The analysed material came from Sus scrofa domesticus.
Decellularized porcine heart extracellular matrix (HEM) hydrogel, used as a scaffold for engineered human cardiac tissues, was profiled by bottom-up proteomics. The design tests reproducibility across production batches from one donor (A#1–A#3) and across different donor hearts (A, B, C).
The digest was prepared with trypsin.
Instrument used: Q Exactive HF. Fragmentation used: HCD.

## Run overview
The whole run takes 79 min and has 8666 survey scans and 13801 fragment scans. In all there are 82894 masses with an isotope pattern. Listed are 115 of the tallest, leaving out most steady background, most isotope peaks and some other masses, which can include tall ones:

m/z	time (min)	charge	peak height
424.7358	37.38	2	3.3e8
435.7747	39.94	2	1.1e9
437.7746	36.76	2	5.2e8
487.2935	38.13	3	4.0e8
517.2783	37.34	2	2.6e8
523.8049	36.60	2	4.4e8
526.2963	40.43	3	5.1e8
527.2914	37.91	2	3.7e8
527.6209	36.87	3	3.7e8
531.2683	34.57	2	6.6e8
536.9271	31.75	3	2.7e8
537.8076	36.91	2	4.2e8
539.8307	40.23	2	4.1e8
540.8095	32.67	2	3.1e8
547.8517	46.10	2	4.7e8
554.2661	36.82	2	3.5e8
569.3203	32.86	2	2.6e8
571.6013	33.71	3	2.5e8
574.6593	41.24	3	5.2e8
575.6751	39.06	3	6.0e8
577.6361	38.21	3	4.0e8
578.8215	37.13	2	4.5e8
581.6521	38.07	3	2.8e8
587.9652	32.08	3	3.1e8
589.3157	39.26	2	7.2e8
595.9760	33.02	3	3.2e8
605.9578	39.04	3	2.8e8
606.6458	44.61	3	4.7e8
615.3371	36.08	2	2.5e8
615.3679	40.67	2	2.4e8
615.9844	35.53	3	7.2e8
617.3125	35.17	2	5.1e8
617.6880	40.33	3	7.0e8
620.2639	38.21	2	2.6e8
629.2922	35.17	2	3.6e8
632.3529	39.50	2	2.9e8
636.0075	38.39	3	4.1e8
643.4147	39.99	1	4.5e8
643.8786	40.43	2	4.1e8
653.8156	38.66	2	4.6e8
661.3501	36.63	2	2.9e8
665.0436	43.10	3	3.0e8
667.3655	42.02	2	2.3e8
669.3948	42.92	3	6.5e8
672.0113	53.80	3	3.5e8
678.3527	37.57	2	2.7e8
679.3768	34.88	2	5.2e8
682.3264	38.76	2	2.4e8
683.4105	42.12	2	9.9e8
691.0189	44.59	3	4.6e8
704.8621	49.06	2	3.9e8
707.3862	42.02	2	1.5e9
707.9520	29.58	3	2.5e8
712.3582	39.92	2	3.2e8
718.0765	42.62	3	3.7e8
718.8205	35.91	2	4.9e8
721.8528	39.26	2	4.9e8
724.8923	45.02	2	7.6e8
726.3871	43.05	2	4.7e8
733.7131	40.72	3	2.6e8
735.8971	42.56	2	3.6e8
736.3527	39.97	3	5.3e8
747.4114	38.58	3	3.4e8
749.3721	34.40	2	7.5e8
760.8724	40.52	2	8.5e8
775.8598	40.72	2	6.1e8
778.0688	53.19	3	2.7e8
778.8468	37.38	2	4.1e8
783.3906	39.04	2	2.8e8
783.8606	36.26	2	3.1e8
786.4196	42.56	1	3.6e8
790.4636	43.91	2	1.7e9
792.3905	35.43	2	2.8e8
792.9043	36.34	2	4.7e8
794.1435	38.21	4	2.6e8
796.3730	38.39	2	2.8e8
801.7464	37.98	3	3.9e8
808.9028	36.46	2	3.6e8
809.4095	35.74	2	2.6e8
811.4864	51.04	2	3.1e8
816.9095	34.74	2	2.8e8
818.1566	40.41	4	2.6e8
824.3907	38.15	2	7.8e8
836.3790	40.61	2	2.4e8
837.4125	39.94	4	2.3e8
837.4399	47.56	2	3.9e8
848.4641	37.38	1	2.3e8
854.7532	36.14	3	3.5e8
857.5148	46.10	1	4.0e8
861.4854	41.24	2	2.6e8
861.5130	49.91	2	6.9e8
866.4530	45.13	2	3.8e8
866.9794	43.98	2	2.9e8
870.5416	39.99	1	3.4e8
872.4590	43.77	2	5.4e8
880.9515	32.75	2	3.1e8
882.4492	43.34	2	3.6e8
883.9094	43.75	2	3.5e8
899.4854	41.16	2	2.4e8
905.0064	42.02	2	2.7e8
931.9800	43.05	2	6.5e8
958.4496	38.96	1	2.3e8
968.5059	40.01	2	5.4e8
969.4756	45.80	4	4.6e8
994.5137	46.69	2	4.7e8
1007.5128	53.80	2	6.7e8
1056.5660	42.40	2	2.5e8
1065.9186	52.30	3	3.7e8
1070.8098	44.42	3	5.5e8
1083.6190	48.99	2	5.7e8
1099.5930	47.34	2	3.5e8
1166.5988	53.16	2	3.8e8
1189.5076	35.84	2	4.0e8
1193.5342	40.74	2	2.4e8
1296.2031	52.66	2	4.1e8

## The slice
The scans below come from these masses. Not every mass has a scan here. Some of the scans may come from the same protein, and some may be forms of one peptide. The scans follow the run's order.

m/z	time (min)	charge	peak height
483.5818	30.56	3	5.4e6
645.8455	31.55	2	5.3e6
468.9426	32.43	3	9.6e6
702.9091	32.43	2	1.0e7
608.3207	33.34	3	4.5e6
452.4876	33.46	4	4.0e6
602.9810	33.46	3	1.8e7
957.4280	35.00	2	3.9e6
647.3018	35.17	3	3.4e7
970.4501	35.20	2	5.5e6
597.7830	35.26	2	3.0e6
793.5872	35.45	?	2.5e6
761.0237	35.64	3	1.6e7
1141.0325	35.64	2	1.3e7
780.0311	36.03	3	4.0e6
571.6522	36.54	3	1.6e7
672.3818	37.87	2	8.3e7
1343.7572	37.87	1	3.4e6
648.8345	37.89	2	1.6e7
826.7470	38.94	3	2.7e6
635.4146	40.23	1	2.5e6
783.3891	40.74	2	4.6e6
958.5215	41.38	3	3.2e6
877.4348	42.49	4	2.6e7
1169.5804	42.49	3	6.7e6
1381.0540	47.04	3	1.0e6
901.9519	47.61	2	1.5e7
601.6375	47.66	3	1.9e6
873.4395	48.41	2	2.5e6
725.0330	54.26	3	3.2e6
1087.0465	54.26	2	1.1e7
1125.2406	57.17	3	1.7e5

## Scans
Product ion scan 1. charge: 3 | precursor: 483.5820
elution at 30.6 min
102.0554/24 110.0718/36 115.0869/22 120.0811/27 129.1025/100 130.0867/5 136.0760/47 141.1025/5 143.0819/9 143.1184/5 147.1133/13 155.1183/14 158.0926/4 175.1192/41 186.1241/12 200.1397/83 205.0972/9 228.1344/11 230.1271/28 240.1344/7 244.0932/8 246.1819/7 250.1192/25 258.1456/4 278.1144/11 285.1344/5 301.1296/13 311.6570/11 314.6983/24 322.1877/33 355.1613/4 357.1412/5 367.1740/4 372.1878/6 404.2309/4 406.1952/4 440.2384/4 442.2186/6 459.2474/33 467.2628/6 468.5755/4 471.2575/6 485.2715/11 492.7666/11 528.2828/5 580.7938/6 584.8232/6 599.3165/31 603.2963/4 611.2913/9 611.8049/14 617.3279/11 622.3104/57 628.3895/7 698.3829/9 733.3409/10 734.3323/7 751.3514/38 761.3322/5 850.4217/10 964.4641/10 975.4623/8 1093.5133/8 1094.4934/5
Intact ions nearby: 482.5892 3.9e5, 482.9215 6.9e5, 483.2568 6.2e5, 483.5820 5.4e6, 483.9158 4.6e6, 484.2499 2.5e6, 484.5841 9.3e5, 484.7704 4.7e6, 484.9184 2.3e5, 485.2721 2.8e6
Annotation: immonium E = 102.06, immonium H = 110.07, immonium F = 120.08, immonium Y = 136.08, y1-NH3 = 158.09, y1 = 175.12, a2 = 200.14, b2 = 228.13, y3++ = 230.13, int KE-H2O = 240.13, int EN = 244.09, int KE = 258.15, int HF = 285.13, int YH = 301.13, y4++ = 311.66, y2 = 322.19, y5-H2O++ = 367.17, int KEN = 372.19, y3-NH3 = 442.22, y3 = 459.25, b4-H2O = 467.26, int KENV = 471.26, b4 = 485.27, b5 = 599.32, y4 = 622.31, b6 = 698.38, y5-H2O = 733.34, y5-NH3 = 734.33, y5 = 751.35, y6 = 850.42, y7 = 964.46, y8 = 1093.51
Proposed peptide: (cam)-GLKENVEYHFR
Assignment confidence: 0.75
Lower-ranked matches: another sequence or form - 0.25

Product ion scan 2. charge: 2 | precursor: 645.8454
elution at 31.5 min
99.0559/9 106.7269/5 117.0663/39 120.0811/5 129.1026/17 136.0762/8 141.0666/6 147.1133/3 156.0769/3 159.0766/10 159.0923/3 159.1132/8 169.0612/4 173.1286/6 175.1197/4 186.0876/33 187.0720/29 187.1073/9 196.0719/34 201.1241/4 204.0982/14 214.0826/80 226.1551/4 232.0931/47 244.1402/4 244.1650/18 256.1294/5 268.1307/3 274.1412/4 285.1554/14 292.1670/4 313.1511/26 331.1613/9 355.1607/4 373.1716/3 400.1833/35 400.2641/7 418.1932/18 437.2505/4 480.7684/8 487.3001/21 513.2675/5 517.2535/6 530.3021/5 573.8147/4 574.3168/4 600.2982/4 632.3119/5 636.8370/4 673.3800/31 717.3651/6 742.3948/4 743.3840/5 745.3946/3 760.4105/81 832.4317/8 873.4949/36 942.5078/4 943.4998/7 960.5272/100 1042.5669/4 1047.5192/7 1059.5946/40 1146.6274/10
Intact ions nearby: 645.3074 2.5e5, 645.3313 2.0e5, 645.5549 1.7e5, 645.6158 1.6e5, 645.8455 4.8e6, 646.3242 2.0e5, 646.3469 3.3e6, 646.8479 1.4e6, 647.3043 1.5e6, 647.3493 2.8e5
Annotation: a1 = 117.07, y1-H2O = 129.10, y1 = 147.11, immonium W = 159.09, int SV-CO = 159.11, int SL-CO = 173.13, int SV = 187.11, int SL = 201.12, a2 = 204.10, b2-H2O = 214.08, y2-H2O = 226.16, b2 = 232.09, int SR = 244.14, y2 = 244.17, int SVS-H2O = 256.13, int SVS = 274.14, b3-H2O = 313.15, b3 = 331.16, b4-H2O = 400.18, y3 = 400.26, b4 = 418.19, y7++ = 437.25, y8++ = 480.77, y4 = 487.30, b5-H2O = 513.27, int SWSR = 517.25, y9++ = 530.30, y10++ = 573.81, y10++ 13C = 574.32, b6-H2O = 600.30, prec-H2O++ = 636.84, y5 = 673.38, y6-H2O = 742.39, y6-NH3 = 743.38, y6 = 760.41, y7 = 873.49, y8-H2O = 942.51, y8-NH3 = 943.50, y8 = 960.53, y9-NH3 = 1042.57, b9 = 1047.52, y9 = 1059.59, y10 = 1146.63
Proposed peptide: (cam)-SSVSLSWSRPK
Assignment confidence: 0.85
Lower-ranked matches: another sequence or form - 0.15

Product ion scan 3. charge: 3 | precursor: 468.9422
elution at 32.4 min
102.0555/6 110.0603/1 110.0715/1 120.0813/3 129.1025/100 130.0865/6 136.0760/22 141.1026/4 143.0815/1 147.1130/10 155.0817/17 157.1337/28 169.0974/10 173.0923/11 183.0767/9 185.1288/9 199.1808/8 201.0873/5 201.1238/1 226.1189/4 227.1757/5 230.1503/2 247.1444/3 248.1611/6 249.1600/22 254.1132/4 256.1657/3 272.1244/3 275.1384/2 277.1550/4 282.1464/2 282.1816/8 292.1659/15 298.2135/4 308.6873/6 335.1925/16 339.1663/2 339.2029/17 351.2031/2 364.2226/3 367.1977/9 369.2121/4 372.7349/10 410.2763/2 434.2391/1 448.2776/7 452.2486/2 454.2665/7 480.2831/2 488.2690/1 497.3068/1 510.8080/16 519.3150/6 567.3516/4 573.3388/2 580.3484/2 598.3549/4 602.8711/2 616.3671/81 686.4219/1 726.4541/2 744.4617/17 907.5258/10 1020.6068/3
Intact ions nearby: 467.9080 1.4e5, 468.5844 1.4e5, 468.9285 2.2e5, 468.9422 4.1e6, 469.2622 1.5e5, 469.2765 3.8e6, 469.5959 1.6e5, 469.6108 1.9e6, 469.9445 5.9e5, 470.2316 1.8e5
Annotation: a1 = 102.06, y1-H2O = 129.10, y1-NH3 = 130.09, immonium Y = 136.08, int PA-CO = 141.10, int AA = 143.08, y1 = 147.11, int AI-CO = 157.13, int PA = 169.10, a2 = 173.09, b2-H2O = 183.08, int AI = 185.13, int IL-CO = 199.18, b2 = 201.09, int IS = 201.12, int IL = 227.18, y2-H2O = 230.15, y2 = 248.16, int LY-CO = 249.16, b3-H2O = 254.11, int AAI = 256.17, b3 = 272.12, int LY = 277.16, int PAI = 282.18, int YK = 292.17, int AIL = 298.21, y6++ = 308.69, y3 = 335.19, y7-NH3++ = 364.22, b4-H2O = 367.20, int PAIS = 369.21, y7++ = 372.73, int KPAI = 410.28, y4 = 448.28, y8++ = 454.27, b5-H2O = 480.28, y9++ = 510.81, y5 = 519.32, y10++ = 567.35, y6-H2O = 598.35, y11++ = 602.87, y6 = 616.37, y7-H2O = 726.45, y7 = 744.46, y8 = 907.53, y9 = 1020.61
Proposed peptide: EAAILYKPAISTK
Assignment confidence: 0.99

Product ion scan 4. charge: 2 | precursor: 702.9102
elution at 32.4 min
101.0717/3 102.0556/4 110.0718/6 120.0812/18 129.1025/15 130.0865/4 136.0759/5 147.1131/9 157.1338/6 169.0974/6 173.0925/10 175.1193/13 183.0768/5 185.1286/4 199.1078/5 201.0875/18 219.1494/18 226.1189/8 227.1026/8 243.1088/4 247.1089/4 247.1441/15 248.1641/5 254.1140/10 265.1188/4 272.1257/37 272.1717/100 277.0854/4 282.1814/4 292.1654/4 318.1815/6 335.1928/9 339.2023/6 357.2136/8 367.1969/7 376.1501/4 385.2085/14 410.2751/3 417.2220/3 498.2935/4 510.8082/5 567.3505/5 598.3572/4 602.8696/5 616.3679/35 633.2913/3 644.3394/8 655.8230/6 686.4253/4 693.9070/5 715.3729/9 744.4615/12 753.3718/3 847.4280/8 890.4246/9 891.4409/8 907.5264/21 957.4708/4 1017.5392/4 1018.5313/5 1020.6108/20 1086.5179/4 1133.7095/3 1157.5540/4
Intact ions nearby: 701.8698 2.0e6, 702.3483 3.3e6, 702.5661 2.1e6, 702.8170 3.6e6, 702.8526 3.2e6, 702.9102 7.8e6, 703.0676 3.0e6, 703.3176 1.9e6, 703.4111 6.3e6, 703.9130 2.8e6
Same neutral mass as scan 3, at another charge and at about the same time. Recurring here: that scan's y3, y6, y7, y8, y9, y9++, y10++ and y11++.
Annotation: a1 = 102.06, y1-H2O = 129.10, y1-NH3 = 130.09, immonium Y = 136.08, y1 = 147.11, int AI-CO = 157.13, int PA = 169.10, a2 = 173.09, b2-H2O = 183.08, int AI = 185.13, b2 = 201.09, y2 = 248.16, b3-H2O = 254.11, b3 = 272.13, int PAI = 282.18, int YK = 292.17, y3 = 335.19, a4 = 357.21, b4-H2O = 367.20, b4 = 385.21, int KPAI = 410.28, b5 = 498.29, y9++ = 510.81, y10++ = 567.35, y6-H2O = 598.36, y11++ = 602.87, y6 = 616.37, prec-H2O++ = 693.91, y7 = 744.46, y8 = 907.53, y9 = 1020.61
Proposed peptide: EAAILYKPAISTK
Assignment confidence: 0.99
Apparently also in the isolation window: VFAENQAGLSDPR, 2+, precursor 702.35. Ions: y1 = 175.12, b2 = 247.14, y2 = 272.17, b3 = 318.18, y6 = 644.34, y7 = 715.37, y9 = 957.47, y10 = 1086.52, y11 = 1157.55

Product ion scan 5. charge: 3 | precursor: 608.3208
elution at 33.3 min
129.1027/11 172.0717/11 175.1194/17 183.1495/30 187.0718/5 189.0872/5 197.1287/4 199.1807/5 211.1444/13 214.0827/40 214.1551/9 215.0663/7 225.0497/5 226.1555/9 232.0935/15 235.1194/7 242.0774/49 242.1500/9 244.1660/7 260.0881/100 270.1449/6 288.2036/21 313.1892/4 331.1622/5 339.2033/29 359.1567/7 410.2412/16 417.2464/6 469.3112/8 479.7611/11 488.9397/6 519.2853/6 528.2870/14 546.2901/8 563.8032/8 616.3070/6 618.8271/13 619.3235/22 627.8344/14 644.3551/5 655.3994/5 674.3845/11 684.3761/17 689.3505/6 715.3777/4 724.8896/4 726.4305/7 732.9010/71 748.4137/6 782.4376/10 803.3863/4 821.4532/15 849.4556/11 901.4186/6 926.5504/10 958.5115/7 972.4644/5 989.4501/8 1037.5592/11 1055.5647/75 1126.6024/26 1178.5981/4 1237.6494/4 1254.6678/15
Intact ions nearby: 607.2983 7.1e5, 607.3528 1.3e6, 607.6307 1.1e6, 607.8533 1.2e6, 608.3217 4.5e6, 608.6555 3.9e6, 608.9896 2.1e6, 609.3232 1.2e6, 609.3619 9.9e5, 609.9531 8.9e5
Annotation: y1 = 175.12, int PI-CO = 183.15, int VP = 197.13, int PI = 211.14, int IQ-CO = 214.16, a2 = 232.09, int PH = 235.12, b2-H2O = 242.08, int IQ = 242.15, b2 = 260.09, y2 = 288.20, int IQA = 313.19, a3 = 331.16, int PIQ = 339.20, b3 = 359.16, int PIQA = 410.24, y3 = 417.25, y7++ = 479.76, y12+++ = 488.94, y8-H2O++ = 519.29, y8++ = 528.29, y4 = 546.29, y9++ = 563.80, y10-H2O++ = 618.83, y10-NH3++ = 619.32, y10++ = 627.83, int PIQAPH = 644.36, y5 = 674.38, y11++ = 684.38, y12++ = 732.90, y13++ = 782.44, y6 = 821.45, y7 = 958.51, y8-H2O = 1037.56, y8 = 1055.56, y9 = 1126.60, y10 = 1254.67
Proposed peptide: (cam)-SDVPIQAPHFKEELR
Assignment confidence: 0.70
Lower-ranked matches: another sequence or form - 0.30

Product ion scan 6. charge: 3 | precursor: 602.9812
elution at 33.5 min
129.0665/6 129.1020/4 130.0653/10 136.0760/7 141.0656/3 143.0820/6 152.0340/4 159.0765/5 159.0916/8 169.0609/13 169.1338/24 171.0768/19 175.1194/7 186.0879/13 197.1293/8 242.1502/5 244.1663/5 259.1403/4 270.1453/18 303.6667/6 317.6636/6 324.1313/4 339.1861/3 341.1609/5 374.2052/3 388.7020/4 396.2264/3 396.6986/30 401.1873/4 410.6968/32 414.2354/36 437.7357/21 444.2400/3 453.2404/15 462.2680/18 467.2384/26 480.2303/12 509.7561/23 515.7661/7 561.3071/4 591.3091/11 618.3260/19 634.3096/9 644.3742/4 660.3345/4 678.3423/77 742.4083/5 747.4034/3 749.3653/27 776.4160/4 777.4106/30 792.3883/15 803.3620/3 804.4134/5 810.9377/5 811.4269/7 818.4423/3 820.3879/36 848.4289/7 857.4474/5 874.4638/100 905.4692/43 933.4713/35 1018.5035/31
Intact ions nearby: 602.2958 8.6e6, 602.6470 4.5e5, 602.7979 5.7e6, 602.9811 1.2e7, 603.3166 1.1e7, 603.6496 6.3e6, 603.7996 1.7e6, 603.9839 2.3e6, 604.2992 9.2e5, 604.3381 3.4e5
Annotation: a2 = 159.08, immonium W = 159.09, b2-H2O = 169.06, int PV-CO = 169.13, y1 = 175.12, int PV = 197.13, y2-NH3 = 259.14, b3 = 324.13, int PGW = 341.16, b7++ = 410.70, y8++ = 437.74, y4 = 462.27, b8++ = 467.24, b4 = 480.23, b9++ = 515.77, y5 = 591.31, b6 = 634.31, y6-H2O = 660.33, y6 = 678.34, y13++ = 742.41, y7 = 777.41, a7 = 792.39, b7-NH3 = 803.36, y14++ = 810.94, b7 = 820.39, y8 = 874.46, b8 = 933.47
Proposed peptide: DAHRPGWLPVSESVTR
Assignment confidence: 0.99

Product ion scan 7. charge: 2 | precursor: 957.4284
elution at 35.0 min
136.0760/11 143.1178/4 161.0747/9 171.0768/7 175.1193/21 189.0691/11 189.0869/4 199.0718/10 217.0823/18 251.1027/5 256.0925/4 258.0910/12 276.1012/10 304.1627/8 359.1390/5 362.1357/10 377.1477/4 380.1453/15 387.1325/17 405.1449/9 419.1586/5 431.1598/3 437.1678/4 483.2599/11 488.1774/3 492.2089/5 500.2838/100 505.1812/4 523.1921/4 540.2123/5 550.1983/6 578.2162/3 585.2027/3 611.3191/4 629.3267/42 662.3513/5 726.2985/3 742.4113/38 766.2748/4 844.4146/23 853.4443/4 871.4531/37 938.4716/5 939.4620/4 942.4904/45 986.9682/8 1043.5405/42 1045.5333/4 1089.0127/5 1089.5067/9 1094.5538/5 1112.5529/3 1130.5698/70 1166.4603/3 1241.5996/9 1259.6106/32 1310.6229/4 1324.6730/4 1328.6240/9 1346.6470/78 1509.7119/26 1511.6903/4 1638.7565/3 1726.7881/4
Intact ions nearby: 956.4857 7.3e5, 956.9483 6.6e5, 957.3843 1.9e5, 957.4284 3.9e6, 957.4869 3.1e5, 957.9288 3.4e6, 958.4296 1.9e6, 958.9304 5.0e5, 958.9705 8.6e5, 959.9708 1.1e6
Annotation: immonium Y = 136.08, a2 = 161.07, int ST-H2O = 171.08, y1 = 175.12, b2 = 189.07, int ST = 189.09, int SE-H2O = 199.07, int SE = 217.08, int YS = 251.10, b3-H2O = 258.09, b3 = 276.10, y2 = 304.16, int SEY-H2O = 362.14, a4 = 377.15, int SEY = 380.15, b4-H2O = 387.13, b4 = 405.14, y4-NH3 = 483.26, y4 = 500.28, b5-H2O = 550.20, y5-H2O = 611.32, y5 = 629.33, y6 = 742.41, b7-H2O = 766.27, y7-H2O = 853.44, y7 = 871.45, y8 = 942.49, y9 = 1043.54, y10-H2O = 1112.55, y10 = 1130.57, y11-H2O = 1241.60, y11 = 1259.61, y12-H2O = 1328.62, y12 = 1346.65, y13 = 1509.71, y14 = 1638.76
Proposed peptide: GMSEYSESTAEIEPVER
Assignment confidence: 0.99

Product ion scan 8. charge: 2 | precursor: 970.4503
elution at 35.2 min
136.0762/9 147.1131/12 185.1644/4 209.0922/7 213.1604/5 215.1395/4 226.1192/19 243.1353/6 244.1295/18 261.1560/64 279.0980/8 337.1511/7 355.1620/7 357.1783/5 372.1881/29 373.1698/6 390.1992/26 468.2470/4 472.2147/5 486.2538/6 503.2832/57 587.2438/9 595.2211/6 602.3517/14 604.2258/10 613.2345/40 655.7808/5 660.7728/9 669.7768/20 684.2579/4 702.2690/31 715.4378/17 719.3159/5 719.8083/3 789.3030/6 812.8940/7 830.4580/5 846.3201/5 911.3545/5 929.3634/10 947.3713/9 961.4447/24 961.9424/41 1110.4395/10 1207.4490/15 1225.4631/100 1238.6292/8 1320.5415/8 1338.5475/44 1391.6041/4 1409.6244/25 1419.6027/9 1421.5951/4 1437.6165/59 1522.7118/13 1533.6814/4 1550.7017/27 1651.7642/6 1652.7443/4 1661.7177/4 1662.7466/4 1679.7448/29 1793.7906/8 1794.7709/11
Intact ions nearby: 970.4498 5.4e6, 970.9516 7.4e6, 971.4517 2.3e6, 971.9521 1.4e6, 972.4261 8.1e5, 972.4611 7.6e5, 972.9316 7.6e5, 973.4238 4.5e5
Annotation: immonium Y = 136.08, y1 = 147.11, int LV-CO = 185.16, int LV = 213.16, int LE-CO = 215.14, int LE = 243.14, y2-NH3 = 244.13, y2 = 261.16, int YD = 279.10, int LEN = 357.18, y3-H2O = 372.19, y3-NH3 = 373.17, y3 = 390.20, b4 = 472.21, y4-NH3 = 486.25, y4 = 503.28, b5 = 587.24, y5 = 602.35, b11-H2O++ = 604.23, b11++ = 613.23, b12-H2O++ = 660.77, b12++ = 669.78, b6-H2O = 684.26, b6 = 702.27, y6 = 715.44, b13++ = 719.32, b7 = 789.30, y14++ = 812.89, y7 = 830.46, b8 = 846.32, b9-H2O = 929.36, b9 = 947.37, prec-H2O++ = 961.44, prec-NH3++ = 961.94, b10 = 1110.44, b11-H2O = 1207.45, b11 = 1225.46, y11 = 1238.63, b12-H2O = 1320.54, b12 = 1338.55, a13 = 1409.62, b13-H2O = 1419.60, b13 = 1437.62, a14 = 1522.71, b14-NH3 = 1533.68, b14 = 1550.70, b15 = 1679.74, b16 = 1793.79
Proposed peptide: EADRDDSGTYDLVLENK
Assignment confidence: 0.99

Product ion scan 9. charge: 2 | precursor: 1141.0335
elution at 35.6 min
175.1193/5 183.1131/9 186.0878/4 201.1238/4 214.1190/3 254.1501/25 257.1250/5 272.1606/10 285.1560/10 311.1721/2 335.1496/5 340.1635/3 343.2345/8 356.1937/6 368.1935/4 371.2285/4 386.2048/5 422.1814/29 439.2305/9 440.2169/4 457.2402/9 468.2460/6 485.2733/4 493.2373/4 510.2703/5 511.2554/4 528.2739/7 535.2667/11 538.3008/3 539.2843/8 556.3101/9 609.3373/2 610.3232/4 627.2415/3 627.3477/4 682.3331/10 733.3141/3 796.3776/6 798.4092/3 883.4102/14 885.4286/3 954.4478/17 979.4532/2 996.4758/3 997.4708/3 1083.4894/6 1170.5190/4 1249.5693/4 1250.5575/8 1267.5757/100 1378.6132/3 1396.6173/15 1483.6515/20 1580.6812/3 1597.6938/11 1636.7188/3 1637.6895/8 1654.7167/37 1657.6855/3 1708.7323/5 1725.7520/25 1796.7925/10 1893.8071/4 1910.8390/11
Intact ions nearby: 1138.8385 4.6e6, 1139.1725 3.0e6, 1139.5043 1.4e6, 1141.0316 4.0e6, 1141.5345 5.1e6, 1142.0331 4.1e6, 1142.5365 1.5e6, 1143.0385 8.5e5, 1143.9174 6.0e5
Annotation: y1 = 175.12, b2-H2O = 183.11, int NA = 186.09, b2 = 201.12, int VN = 214.12, b3-H2O = 254.15, int NAA = 257.13, b3 = 272.16, int AVN = 285.16, y2 = 335.15, a4 = 343.23, int AVNA = 356.19, b4 = 371.23, int TAVN = 386.20, y3 = 422.18, b5-NH3 = 468.25, b5 = 485.27, y4 = 535.27, b6-H2O = 538.30, b6-NH3 = 539.28, b6 = 556.31, b7-H2O = 609.34, b7-NH3 = 610.32, b7 = 627.35, y5 = 682.33, y6 = 796.38, b9 = 798.41, y7 = 883.41, y8 = 954.45, b11-H2O = 996.48, b11-H2O 13C = 997.47, y9 = 1083.49, y10 = 1170.52, y11-H2O = 1249.57, y11-NH3 = 1250.56, y11 = 1267.58, y12-H2O = 1378.61, y12 = 1396.62, y13 = 1483.65, y14 = 1597.69, y15-H2O = 1636.72, y15-NH3 = 1637.69, y15 = 1654.72, y16-NH3 = 1708.73, y16 = 1725.75, y17 = 1796.79, y18-NH3 = 1893.81, y18 = 1910.84
Proposed peptide: VTAVNAAGNSEPSEASNFISC(cam)R
Assignment confidence: 0.99

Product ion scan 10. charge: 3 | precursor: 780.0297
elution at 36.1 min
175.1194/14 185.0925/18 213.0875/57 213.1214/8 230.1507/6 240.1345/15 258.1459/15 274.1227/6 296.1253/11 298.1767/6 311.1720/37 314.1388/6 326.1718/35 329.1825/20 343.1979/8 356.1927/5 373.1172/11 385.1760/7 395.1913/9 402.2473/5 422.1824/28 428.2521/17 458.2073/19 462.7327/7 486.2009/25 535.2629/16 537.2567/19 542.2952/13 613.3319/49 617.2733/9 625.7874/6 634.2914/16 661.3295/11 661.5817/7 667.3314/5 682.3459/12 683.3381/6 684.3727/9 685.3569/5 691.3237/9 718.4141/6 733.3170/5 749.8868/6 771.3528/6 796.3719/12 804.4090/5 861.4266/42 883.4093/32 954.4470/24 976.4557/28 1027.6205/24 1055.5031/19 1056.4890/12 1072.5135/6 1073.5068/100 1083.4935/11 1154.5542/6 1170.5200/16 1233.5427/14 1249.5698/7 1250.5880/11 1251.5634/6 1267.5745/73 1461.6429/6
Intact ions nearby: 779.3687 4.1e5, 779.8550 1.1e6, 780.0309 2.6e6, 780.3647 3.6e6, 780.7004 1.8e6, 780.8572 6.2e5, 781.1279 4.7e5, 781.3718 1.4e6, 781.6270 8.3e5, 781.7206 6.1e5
Against scan 9, this peptide measures about 57.01 Da heavier. Recurring here: that scan's y3, y4, y6, y7, y8, y9, y10 and y11. Moved by the same mass: that scan's b2 to 258.15, b3 to 329.18, b4 to 428.25, b5 to 542.30, b6 to 613.33.
Annotation: y1 = 175.12, int PS = 185.09, a2 = 230.15, b2-H2O = 240.13, b2 = 258.15, b3-H2O = 311.17, b3 = 329.18, int AVNA = 356.19, y3 = 422.18, b4 = 428.25, y4 = 535.26, b5 = 542.30, b6 = 613.33, y11++ = 634.29, b7 = 684.37, y13-H2O++ = 733.32, y6 = 796.37, y7 = 883.41, y8 = 954.45, y9 = 1083.49, y10 = 1170.52, y11-H2O = 1249.57, y11 = 1267.57
Proposed peptide: (cam)-VTAVNAAGNSEPSEASNFISC(cam)R
Assignment confidence: 0.75
Lower-ranked matches: another sequence or form - 0.25

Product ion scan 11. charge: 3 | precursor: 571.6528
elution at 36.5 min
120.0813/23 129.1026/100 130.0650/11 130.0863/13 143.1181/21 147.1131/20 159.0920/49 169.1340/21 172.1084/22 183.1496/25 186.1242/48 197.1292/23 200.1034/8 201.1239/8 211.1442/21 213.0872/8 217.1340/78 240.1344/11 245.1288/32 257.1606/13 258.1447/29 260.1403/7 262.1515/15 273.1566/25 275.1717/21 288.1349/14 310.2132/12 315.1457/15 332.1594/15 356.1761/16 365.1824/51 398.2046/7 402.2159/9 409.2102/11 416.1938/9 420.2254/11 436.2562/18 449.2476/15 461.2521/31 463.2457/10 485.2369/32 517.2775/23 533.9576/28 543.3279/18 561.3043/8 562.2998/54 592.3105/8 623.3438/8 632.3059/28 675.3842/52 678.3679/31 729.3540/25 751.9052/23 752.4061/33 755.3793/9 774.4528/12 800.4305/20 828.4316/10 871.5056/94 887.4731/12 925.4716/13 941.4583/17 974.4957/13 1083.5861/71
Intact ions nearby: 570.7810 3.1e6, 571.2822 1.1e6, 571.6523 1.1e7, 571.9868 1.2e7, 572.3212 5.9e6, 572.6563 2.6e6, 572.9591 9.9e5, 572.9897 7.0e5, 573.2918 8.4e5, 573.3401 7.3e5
Annotation: immonium F = 120.08, y1-H2O = 129.10, y1-NH3 = 130.09, y1 = 147.11, immonium W = 159.09, a2 = 183.15, b2 = 211.14, y2-H2O = 257.16, y2-NH3 = 258.14, int SGK = 273.16, y2 = 275.17, int PVI = 310.21, int PFS = 332.16, int GKPD = 398.20, int PDPV = 409.21, int TWQ = 416.19, int FSGK = 420.23, y7++ = 436.26, y3 = 461.25, int PFSGK = 517.28, y14+++ = 533.96, y4 = 562.30, int PDPVIT = 623.34, y5 = 675.38, y12++ = 678.37, y13++ = 751.91, y13++ 13C = 752.41, y6 = 774.45, y14++ = 800.43, y7 = 871.51, y9 = 1083.59
Proposed peptide: IPFSGKPDPVITWQK
Assignment confidence: 0.99

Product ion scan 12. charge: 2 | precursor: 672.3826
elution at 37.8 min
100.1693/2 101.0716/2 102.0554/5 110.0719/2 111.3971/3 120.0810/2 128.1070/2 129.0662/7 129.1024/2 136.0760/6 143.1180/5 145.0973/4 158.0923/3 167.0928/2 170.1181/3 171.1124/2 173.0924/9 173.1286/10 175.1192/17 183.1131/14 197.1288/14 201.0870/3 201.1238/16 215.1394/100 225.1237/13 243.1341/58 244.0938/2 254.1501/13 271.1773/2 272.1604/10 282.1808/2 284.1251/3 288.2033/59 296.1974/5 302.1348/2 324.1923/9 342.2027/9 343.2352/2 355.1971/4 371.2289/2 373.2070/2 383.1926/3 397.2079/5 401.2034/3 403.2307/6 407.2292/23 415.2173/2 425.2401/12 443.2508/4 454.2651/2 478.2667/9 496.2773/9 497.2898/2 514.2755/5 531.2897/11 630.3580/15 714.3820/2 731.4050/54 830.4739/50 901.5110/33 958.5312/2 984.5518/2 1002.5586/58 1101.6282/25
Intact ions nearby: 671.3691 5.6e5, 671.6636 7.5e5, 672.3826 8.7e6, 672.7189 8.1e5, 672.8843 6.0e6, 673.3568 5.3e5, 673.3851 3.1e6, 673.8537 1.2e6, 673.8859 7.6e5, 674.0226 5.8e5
Annotation: immonium Q = 101.07, a1 = 102.06, int AV-CO = 143.12, int TA-CO = 145.10, y1-NH3 = 158.09, int AV = 171.11, int TA = 173.09, int VT-CO = 173.13, y1 = 175.12, int VT-H2O = 183.11, int VT = 201.12, a2 = 215.14, b2-H2O = 225.12, b2 = 243.13, int QD = 244.09, int VTA-H2O = 254.15, y2-NH3 = 271.18, int VTA = 272.16, y2 = 288.20, b3-H2O = 324.19, b3 = 342.20, int VTAV = 371.23, int TAVT = 373.21, y3 = 403.23, y7-NH3++ = 407.23, b4-H2O = 425.24, b4 = 443.25, b5-H2O = 496.28, y4 = 531.29, y5 = 630.36, y6-NH3 = 714.38, y6 = 731.41, y7 = 830.47, y8 = 901.51, y9-H2O = 984.55, y9 = 1002.56, y10 = 1101.63
Proposed peptide: EIVTAVTVQDLR
Assignment confidence: 0.99

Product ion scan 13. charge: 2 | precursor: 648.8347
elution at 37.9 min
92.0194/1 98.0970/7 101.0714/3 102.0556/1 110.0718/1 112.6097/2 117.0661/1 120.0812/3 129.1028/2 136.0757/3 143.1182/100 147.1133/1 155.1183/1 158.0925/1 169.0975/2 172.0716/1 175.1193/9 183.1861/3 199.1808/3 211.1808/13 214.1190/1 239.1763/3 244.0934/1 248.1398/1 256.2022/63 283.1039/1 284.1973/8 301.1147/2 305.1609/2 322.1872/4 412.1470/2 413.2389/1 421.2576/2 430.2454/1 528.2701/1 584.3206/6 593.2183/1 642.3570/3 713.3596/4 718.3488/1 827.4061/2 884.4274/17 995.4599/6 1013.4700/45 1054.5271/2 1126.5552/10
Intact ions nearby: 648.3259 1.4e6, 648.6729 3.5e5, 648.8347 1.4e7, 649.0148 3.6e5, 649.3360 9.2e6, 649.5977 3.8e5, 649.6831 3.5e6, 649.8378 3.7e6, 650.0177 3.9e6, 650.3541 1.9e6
Annotation: immonium E = 102.06, immonium F = 120.08, immonium Y = 136.08, a1 = 143.12, y1-NH3 = 158.09, int GN = 172.07, y1 = 175.12, int NE = 244.09, a2 = 256.20, int EGN-H2O = 283.10, b2 = 284.20, int EGN = 301.11, y2-NH3 = 305.16, y2 = 322.19, b3 = 413.24, y3 = 421.26, y4 = 584.32, y6 = 827.41, y7 = 884.43, y8-H2O = 995.46, y8 = 1013.47, y9 = 1126.56
Proposed peptide: (cam)-LIEGNEYVFR
Assignment confidence: 0.85
Lower-ranked matches: another sequence or form - 0.15

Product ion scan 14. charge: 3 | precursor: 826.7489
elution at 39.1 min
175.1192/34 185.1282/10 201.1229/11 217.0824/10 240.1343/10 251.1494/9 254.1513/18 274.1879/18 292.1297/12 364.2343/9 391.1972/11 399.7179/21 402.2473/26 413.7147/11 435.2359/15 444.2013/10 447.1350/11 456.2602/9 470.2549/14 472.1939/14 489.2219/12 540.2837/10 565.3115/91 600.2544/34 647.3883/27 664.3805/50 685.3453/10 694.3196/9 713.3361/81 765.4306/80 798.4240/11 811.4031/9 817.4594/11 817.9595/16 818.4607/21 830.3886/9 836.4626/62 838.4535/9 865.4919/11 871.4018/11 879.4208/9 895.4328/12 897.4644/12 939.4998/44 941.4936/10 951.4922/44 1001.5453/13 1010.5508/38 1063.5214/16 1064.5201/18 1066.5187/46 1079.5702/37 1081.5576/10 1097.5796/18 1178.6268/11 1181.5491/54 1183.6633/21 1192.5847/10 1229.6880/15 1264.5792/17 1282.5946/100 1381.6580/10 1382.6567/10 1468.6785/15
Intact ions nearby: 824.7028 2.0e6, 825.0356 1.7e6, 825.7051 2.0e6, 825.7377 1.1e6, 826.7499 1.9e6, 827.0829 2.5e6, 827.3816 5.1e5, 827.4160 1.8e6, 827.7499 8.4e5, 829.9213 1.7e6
Annotation: y1 = 175.12, int IA = 185.13, int VT = 201.12, int TD = 217.08, y2 = 274.19, int YQ = 292.13, int VYQ = 391.20, y3 = 402.25, b7++ = 413.71, a4 = 444.20, int TDDD = 447.14, b8++ = 470.25, b4 = 472.19, b10-H2O++ = 540.28, y4 = 565.31, b5 = 600.25, y5 = 664.38, a6 = 685.35, b6 = 713.34, y6 = 765.43, y7-H2O = 818.46, y7 = 836.46, b8 = 939.50, y8 = 951.49, b9 = 1010.55, y9 = 1066.52, b10-H2O = 1079.57, b10 = 1097.58, b11-H2O = 1178.63, y10 = 1181.55, y11-H2O = 1264.58, y11 = 1282.59, y12 = 1381.66, y12 13C = 1382.66, y13 = 1468.68
Proposed peptide: GGYH(cam)QLIIASVTDDDATVYQVR
Assignment confidence: 0.40
Lower-ranked matches: (cam)-GGYHQLIIASVTDDDATVYQVR - 0.30; another sequence or form - 0.30
Same sequence; the site is what is uncertain.

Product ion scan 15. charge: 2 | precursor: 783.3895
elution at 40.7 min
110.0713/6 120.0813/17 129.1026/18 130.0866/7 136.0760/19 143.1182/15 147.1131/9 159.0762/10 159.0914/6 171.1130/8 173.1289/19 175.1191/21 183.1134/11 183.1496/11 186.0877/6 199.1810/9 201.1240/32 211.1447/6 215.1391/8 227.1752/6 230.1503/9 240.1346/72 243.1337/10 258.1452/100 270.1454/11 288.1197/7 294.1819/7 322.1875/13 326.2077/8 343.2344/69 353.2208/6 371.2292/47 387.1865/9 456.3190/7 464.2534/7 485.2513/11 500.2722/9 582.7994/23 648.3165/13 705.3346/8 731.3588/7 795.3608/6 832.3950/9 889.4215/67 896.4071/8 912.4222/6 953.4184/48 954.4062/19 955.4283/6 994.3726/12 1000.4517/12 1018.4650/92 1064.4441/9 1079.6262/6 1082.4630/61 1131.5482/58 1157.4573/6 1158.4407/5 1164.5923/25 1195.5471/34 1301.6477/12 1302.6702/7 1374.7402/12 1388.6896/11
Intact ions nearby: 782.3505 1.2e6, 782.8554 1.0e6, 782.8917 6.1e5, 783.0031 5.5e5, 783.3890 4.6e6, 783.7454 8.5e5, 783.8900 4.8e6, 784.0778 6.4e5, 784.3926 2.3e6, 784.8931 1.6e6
Annotation: immonium F = 120.08, immonium Y = 136.08, int GL-CO = 143.12, int GT = 159.08, int GL = 171.11, a2 = 173.13, y1 = 175.12, b2-H2O = 183.11, int LI-CO = 199.18, b2 = 201.12, int IE-CO = 215.14, int LI = 227.18, a3 = 230.15, b3-H2O = 240.13, int IE = 243.13, b3 = 258.15, int EGT = 288.12, y2 = 322.19, a4 = 343.23, b4-H2O = 353.22, b4 = 371.23, y3 = 485.25, y4 = 648.32, y6-CH4SO = 832.40, y7-CH4SO = 889.42, y6 = 896.41, y7 = 953.42, y8-CH4SO = 1018.47, y8-H2O = 1064.44, y8 = 1082.46, y9-CH4SO = 1131.55, y9 = 1195.55, y11-CH4SO = 1301.65, y12-CH4SO = 1388.69
Proposed peptide: ISGLIEGTM(ox)YYFR
Assignment confidence: 0.99

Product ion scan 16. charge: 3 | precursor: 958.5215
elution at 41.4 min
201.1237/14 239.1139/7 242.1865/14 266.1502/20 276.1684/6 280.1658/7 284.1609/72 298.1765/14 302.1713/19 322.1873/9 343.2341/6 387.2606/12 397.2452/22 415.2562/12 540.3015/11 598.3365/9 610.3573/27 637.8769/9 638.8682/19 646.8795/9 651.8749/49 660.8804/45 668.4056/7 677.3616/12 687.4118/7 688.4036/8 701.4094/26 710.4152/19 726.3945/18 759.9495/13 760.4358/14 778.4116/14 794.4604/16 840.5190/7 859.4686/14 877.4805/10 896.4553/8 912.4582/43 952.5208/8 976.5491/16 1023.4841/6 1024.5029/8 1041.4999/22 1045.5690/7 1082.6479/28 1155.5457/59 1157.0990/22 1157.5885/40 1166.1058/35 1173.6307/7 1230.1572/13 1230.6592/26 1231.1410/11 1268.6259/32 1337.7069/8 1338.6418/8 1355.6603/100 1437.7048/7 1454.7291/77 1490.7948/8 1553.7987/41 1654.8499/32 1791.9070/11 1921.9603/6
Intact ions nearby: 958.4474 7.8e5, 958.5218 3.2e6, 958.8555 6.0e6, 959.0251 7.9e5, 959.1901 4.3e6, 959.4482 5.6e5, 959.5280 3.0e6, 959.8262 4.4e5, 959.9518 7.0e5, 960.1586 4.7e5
Annotation: b2 = 201.12, int HT = 239.11, int LK = 242.19, int PTV-H2O = 280.17, b3-H2O = 284.16, int PTV = 298.18, b3 = 302.17, y2 = 322.19, int TLK = 343.23, a4 = 387.26, b4-H2O = 397.25, b4 = 415.26, int PTVLE = 540.30, y4 = 598.34, b11++ = 610.36, b12-H2O++ = 651.87, b12++ = 660.88, int PTVLEH = 677.36, b13-H2O++ = 701.41, b13++ = 710.42, y5 = 726.39, b14++ = 759.95, b15-H2O++ = 794.46, b8 = 840.52, y15++ = 896.46, y7 = 912.46, prec-H2O+++ = 952.52, y8-H2O = 1023.48, y8 = 1041.50, b10 = 1082.65, y9 = 1155.55, y20-H2O++ = 1157.10, y20-NH3++ = 1157.59, y20++ = 1166.11, y21++ = 1230.16, y21++ 13C = 1230.66, y10 = 1268.63, y11-NH3 = 1338.64, y11 = 1355.66, y12-NH3 = 1437.70, y12 = 1454.73, y13 = 1553.80, y14 = 1654.85, y15 = 1791.91
Proposed peptide: VTTLKPTVLEHTVVSLNEGEQYLFR
Assignment confidence: 0.99

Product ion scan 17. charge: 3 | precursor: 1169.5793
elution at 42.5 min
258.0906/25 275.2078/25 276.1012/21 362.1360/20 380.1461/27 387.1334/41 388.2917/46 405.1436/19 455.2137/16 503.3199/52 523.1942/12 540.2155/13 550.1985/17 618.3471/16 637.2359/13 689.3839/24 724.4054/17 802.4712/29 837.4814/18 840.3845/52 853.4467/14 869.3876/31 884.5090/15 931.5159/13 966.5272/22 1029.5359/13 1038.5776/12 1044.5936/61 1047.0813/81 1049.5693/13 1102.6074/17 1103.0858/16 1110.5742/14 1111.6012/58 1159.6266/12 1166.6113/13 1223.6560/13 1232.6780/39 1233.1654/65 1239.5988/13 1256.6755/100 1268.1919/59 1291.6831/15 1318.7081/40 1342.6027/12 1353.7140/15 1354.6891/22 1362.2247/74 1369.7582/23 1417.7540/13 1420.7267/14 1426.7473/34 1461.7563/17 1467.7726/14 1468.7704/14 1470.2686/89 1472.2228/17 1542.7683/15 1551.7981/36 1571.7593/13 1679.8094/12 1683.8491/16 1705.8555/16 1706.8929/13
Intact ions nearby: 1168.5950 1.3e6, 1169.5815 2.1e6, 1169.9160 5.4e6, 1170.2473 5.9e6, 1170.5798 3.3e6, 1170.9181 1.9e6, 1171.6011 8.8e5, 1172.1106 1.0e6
Annotation: b3-H2O = 258.09, y2 = 275.21, b3 = 276.10, int SEY-H2O = 362.14, int SEY = 380.15, b4-H2O = 387.13, y3 = 388.29, b4 = 405.14, int EPVE = 455.21, y4 = 503.32, b5-H2O = 550.20, y5 = 618.35, b6-H2O = 637.24, y6 = 689.38, int PVERLE = 724.41, y7 = 802.47, y15++ = 884.51, y8 = 931.52, y18-NH3++ = 1038.58, y9 = 1044.59, y18++ = 1047.08, y19-H2O++ = 1102.61, y19-NH3++ = 1103.09, y19++ = 1111.60, y10 = 1159.63, y21-H2O++ = 1223.66, y21++ = 1232.68, y11 = 1256.68, y22++ = 1268.19, y23++ = 1318.71, y24-NH3++ = 1353.71, y24++ = 1362.22, y12 = 1369.76, y25-H2O++ = 1417.75, y25++ = 1426.75, y26-NH3++ = 1461.76, y26++ = 1470.27, y27-H2O++ = 1542.77, y27++ = 1551.80
Proposed peptide: GMSEYSESTAEIEPVERLEIPDLELADDLKK
Assignment confidence: 0.99

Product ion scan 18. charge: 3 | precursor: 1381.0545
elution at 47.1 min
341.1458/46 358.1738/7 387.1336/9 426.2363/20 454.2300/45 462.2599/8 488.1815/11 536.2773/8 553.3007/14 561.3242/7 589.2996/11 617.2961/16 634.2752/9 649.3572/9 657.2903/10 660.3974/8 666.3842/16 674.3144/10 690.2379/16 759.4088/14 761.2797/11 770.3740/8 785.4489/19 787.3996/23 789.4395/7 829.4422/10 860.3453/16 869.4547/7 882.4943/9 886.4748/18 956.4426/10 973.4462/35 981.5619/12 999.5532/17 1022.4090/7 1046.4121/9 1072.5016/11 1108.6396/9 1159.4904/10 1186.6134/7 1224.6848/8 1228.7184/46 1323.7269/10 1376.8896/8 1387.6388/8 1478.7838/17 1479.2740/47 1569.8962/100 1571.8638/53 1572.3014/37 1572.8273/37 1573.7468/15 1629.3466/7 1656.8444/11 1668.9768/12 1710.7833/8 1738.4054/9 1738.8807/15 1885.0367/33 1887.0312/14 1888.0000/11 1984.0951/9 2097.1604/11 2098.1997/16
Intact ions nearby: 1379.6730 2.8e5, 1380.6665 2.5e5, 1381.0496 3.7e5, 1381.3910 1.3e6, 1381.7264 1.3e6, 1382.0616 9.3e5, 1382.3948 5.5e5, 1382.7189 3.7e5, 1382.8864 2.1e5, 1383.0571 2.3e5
Annotation: int PEN = 341.15, int EPC(cam) = 387.13, int LPEN = 454.23, y4 = 462.26, int PC(cam)ET = 488.18, b5-NH3 = 536.28, b5 = 553.30, y5 = 561.32, int PENIY = 617.30, b6-NH3 = 649.36, y6 = 660.40, b6 = 666.38, int PENIYG = 674.31, int PC(cam)ETSD = 690.24, y14++ = 785.45, y7 = 789.44, b7 = 829.44, b8-NH3 = 869.45, b8 = 886.47, b9 = 999.55, y11 = 1228.72, y27++ = 1478.78, y27++ 13C = 1479.27, y14 = 1569.90, y31++ = 1656.84, y15 = 1668.98, y32++ = 1738.41, y17 = 1885.04, y18 = 1984.10, y19 = 2097.16
Proposed peptide: VLPENIYGIGEPC(cam)ETSDAVLVSEVPLMPTKLEVVDVTK
Assignment confidence: 0.90

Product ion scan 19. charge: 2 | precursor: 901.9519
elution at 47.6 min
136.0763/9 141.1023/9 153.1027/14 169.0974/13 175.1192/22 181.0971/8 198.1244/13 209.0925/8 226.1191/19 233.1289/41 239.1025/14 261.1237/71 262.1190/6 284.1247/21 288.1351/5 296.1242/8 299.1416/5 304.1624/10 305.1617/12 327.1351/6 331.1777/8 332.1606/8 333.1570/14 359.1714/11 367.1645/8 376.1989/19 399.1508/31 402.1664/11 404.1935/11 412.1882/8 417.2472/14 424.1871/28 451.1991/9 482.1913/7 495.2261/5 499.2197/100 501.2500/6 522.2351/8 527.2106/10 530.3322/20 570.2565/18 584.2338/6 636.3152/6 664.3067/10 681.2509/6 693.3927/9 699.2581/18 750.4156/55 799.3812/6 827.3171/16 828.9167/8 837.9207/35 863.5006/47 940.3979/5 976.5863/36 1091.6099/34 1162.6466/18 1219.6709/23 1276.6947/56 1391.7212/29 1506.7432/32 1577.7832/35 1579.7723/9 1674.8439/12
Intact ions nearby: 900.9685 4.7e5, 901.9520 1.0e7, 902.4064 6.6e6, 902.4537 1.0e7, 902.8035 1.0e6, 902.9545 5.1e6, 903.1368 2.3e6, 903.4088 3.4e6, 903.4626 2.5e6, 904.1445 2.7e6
Annotation: immonium Y = 136.08, int PA-CO = 141.10, int PA = 169.10, y1 = 175.12, a2 = 198.12, b2 = 226.12, int PAD = 284.12, y2 = 304.16, int PADD = 399.15, b4 = 412.19, y3 = 417.25, a5 = 499.22, b5 = 527.21, y4 = 530.33, b6 = 584.23, y5 = 693.39, y6 = 750.42, b9 = 827.32, y16-H2O++ = 828.92, y16++ = 837.92, y7 = 863.50, b10 = 940.40, y8 = 976.59, y9 = 1091.61, y10 = 1162.65, y11 = 1219.67, y12 = 1276.69, y13 = 1391.72, y14 = 1506.74, y15 = 1577.78, y16 = 1674.84
Proposed peptide: (cam)-APADDGGADILGYILER
Assignment confidence: 0.65
Lower-ranked matches: another sequence or form - 0.35

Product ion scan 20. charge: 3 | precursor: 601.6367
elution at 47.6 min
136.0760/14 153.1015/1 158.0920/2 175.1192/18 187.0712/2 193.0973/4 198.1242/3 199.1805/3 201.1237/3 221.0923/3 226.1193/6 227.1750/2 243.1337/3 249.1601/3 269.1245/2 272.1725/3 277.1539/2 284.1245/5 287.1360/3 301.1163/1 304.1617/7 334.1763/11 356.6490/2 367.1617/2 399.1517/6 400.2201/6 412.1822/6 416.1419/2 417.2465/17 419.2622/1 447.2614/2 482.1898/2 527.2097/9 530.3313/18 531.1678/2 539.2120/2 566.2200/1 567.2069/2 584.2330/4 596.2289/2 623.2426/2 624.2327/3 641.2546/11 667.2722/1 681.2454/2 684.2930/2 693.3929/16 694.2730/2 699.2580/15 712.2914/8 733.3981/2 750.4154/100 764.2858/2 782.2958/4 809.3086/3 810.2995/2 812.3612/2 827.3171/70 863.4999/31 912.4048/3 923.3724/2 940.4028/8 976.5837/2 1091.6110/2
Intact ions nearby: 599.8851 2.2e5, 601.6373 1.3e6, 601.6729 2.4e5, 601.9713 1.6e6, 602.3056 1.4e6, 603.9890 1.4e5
Annotation: immonium Y = 136.08, y1-NH3 = 158.09, y1 = 175.12, int AD = 187.07, int GY-CO = 193.10, a2 = 198.12, int IL-CO = 199.18, int GY = 221.09, b2 = 226.12, int IL = 227.18, int LE = 243.13, int YI-CO = 249.16, int YI = 277.15, int PAD = 284.12, y2-NH3 = 287.14, int DGGA = 301.12, y2 = 304.16, int LGY = 334.18, int PADD = 399.15, y3-NH3 = 400.22, b4 = 412.18, y3 = 417.25, int ILGY = 447.26, b5 = 527.21, y4 = 530.33, b6-H2O = 566.22, b6 = 584.23, b7-H2O = 623.24, b7 = 641.25, a8 = 684.29, y5 = 693.39, b8-H2O = 694.27, b8 = 712.29, y6 = 750.42, b9-H2O = 809.31, b9 = 827.32, y7 = 863.50, a10 = 912.40, b10 = 940.40, y8 = 976.58, y9 = 1091.61
Proposed peptide: (cam)-APADDGGADILGYILER
Assignment confidence: 0.70
Lower-ranked matches: another sequence or form - 0.30

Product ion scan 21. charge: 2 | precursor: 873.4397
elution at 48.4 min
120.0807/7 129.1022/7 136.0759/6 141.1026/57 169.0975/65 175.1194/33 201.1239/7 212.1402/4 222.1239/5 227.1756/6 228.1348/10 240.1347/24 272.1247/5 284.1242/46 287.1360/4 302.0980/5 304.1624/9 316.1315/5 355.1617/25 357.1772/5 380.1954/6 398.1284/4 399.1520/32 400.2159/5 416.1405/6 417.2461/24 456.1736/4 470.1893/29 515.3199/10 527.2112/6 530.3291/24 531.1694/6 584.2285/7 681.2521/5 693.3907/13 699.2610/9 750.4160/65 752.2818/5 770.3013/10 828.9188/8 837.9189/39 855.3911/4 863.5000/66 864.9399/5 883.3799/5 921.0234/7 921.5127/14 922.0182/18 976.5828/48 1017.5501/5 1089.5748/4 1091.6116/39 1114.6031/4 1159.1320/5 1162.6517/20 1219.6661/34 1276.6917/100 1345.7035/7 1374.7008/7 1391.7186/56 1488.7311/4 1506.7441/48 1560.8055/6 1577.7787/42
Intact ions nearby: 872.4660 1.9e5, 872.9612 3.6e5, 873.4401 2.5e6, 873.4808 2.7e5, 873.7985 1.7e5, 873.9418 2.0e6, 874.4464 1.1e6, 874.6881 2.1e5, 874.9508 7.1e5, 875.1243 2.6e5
Annotation: immonium Y = 136.08, a2 = 141.10, b2 = 169.10, y1 = 175.12, a3 = 212.14, b3-H2O = 222.12, int IL = 227.18, b3 = 240.13, int PAD = 284.12, y2-NH3 = 287.14, int ADD = 302.10, y2 = 304.16, b4 = 355.16, int GADI = 357.18, int PADD = 399.15, y3-NH3 = 400.22, y3 = 417.25, int PADDG = 456.17, b5 = 470.19, b6 = 527.21, y4 = 530.33, b7 = 584.23, y5 = 693.39, y6 = 750.42, b9-H2O = 752.28, b9 = 770.30, y16-H2O++ = 828.92, y16++ = 837.92, a10 = 855.39, y7 = 863.50, b10 = 883.38, y8 = 976.58, y9 = 1091.61, y10 = 1162.65, y11 = 1219.67, y12 = 1276.69, y13-NH3 = 1374.70, y13 = 1391.72, y14-H2O = 1488.73, y14 = 1506.74, y15 = 1577.78
Proposed peptide: APADDGGADILGYILER
Assignment confidence: 0.99

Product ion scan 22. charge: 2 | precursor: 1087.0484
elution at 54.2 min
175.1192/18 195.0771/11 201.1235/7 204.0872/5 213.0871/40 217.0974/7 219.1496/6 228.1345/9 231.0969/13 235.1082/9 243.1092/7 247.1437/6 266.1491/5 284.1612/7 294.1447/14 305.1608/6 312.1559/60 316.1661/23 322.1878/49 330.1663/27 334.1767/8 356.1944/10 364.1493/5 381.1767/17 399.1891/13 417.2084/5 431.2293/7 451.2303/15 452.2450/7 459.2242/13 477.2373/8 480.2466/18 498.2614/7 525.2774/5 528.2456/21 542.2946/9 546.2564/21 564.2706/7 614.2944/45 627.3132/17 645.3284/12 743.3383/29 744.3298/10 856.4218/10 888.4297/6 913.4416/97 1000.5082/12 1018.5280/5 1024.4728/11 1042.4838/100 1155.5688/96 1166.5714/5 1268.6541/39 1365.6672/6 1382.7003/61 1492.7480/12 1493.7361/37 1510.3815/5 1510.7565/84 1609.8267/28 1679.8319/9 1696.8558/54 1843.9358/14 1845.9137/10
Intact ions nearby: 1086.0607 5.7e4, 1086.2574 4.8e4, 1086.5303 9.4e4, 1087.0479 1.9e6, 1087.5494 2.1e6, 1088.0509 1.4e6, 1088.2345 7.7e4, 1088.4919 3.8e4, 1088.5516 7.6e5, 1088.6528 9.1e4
Annotation: y1 = 175.12, int TV = 201.12, b2-H2O = 213.09, int FS-H2O = 217.10, int VF-CO = 219.15, int VQ = 228.13, b2 = 231.10, int FS = 235.11, int QN = 243.11, int VF = 247.14, y2-NH3 = 305.16, b3-H2O = 312.16, int VFS-H2O = 316.17, y2 = 322.19, b3 = 330.17, int VFS = 334.18, int QNL = 356.19, y3 = 451.23, b4-H2O = 459.22, b4 = 477.24, b5-H2O = 546.26, b5 = 564.27, y4 = 614.29, b6-H2O = 645.33, y5 = 743.34, y6 = 856.42, y7 = 913.44, b9-H2O = 1000.51, b9 = 1018.53, y8-H2O = 1024.47, y8 = 1042.48, y9 = 1155.57, y10 = 1268.65, y11-NH3 = 1365.67, y11 = 1382.70, y12-H2O = 1492.75, y12-NH3 = 1493.74, y12 = 1510.76, y13 = 1609.83, y14-NH3 = 1679.83, y14 = 1696.86, y15 = 1843.94
Proposed peptide: ETVFSVQNLIEGLEYEFR
Assignment confidence: 0.99

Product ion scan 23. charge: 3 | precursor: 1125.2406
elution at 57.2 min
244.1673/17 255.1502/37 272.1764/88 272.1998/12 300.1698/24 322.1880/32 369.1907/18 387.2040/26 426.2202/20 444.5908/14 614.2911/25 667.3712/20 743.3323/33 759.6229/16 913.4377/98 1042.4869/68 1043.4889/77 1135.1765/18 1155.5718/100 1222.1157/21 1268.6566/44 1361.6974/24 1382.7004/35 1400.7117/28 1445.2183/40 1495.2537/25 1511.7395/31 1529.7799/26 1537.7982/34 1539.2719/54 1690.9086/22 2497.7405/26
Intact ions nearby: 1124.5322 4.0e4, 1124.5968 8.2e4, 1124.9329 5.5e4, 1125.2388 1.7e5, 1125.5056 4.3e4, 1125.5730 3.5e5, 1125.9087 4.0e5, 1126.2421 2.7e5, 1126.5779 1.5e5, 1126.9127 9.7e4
Compared with scan 22, this peptide measures about 1200.62 Da heavier. Recurring here: that scan's y2, y4, y5, y7, y8, y9, y10 and y11.
Annotation: a2 = 272.18, b2 = 300.17, y2 = 322.19, b3-H2O = 369.19, b3 = 387.20, y4 = 614.29, y5 = 743.33, y7 = 913.44, y8 = 1042.49, y8 13C = 1043.49, y9 = 1155.57, y10 = 1268.66, y11 = 1382.70
Proposed peptide: WISVTTDEIRETVFSVQNLIEGLEYEFR
Assignment confidence: 0.90

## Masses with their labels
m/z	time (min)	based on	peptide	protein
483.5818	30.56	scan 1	(cam)-GLKENVEYHFR (uncertain)	Titin (A0A8D0P1X1), if the peptide is right
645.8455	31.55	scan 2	(cam)-SSVSLSWSRPK	Titin (A0A8D0P1X1)
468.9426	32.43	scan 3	EAAILYKPAISTK	Titin (A0A8D0P1X1)
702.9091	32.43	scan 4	EAAILYKPAISTK	Titin (A0A8D0P1X1)
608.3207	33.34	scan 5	(cam)-SDVPIQAPHFKEELR (uncertain)	Titin (A0A8D0P1X1), if the peptide is right
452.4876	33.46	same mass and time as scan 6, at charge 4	DAHRPGWLPVSESVTR	Titin (A0A8D0P1X1)
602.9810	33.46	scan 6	DAHRPGWLPVSESVTR	Titin (A0A8D0P1X1)
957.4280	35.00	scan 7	GMSEYSESTAEIEPVER	Titin (A0A8D0P1X1)
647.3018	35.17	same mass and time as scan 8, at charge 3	EADRDDSGTYDLVLENK	Titin (A0A8D0P1X1)
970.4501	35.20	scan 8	EADRDDSGTYDLVLENK	Titin (A0A8D0P1X1)
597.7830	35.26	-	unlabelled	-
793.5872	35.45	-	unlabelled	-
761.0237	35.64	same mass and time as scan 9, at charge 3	VTAVNAAGNSEPSEASNFISC(cam)R	Titin (A0A8D0P1X1)
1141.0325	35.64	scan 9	VTAVNAAGNSEPSEASNFISC(cam)R	Titin (A0A8D0P1X1)
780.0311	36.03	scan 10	(cam)-VTAVNAAGNSEPSEASNFISC(cam)R (uncertain)	Titin (A0A8D0P1X1), if the peptide is right
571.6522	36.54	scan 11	IPFSGKPDPVITWQK	Titin (A0A8D0P1X1)
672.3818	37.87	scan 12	EIVTAVTVQDLR	Titin (A0A8D0P1X1)
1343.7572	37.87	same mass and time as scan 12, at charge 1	EIVTAVTVQDLR	Titin (A0A8D0P1X1)
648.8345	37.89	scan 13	(cam)-LIEGNEYVFR	Titin (A0A8D0P1X1)
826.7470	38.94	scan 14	GGYH(cam)QLIIASVTDDDATVYQVR (only a guess)	Titin (A0A8D0P1X1), if the peptide is right
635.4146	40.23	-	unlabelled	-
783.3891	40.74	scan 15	ISGLIEGTM(ox)YYFR	Titin (A0A8D0P1X1)
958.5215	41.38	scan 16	VTTLKPTVLEHTVVSLNEGEQYLFR	Titin (A0A8D0P1X1)
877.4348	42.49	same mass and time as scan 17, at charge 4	GMSEYSESTAEIEPVERLEIPDLELADDLKK	Titin (A0A8D0P1X1)
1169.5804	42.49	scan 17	GMSEYSESTAEIEPVERLEIPDLELADDLKK	Titin (A0A8D0P1X1)
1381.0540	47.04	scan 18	VLPENIYGIGEPC(cam)ETSDAVLVSEVPLMPTKLEVVDVTK	Titin (A0A8D0P1X1)
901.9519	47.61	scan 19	(cam)-APADDGGADILGYILER (uncertain)	Titin (A0A8D0P1X1), if the peptide is right
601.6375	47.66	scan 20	(cam)-APADDGGADILGYILER (uncertain)	Titin (A0A8D0P1X1), if the peptide is right
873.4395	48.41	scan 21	APADDGGADILGYILER	Titin (A0A8D0P1X1)
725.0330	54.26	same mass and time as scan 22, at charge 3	ETVFSVQNLIEGLEYEFR	Titin (A0A8D0P1X1)
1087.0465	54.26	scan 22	ETVFSVQNLIEGLEYEFR	Titin (A0A8D0P1X1)
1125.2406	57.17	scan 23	WISVTTDEIRETVFSVQNLIEGLEYEFR	Titin (A0A8D0P1X1)

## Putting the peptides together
- Scans 2, 3, 4, 6, 7, 8, 9, 11, 12, 13, 15, 16, 17, 18, 21, 22 and 23: 16 peptides of Titin (A0A8D0P1X1). These scans cover residues 22923-22944, 23032-23062, 23206-23256, 23292-23316, 23330-23341, 23481-23496, 23504-23513, 23804-23820, 23859-23875, 23952-23962, 24479-24506, 24657-24671 and 25545-25557 of its 27034 residues. Scans 1, 5, 10, 14, 19 and 20 may belong here too.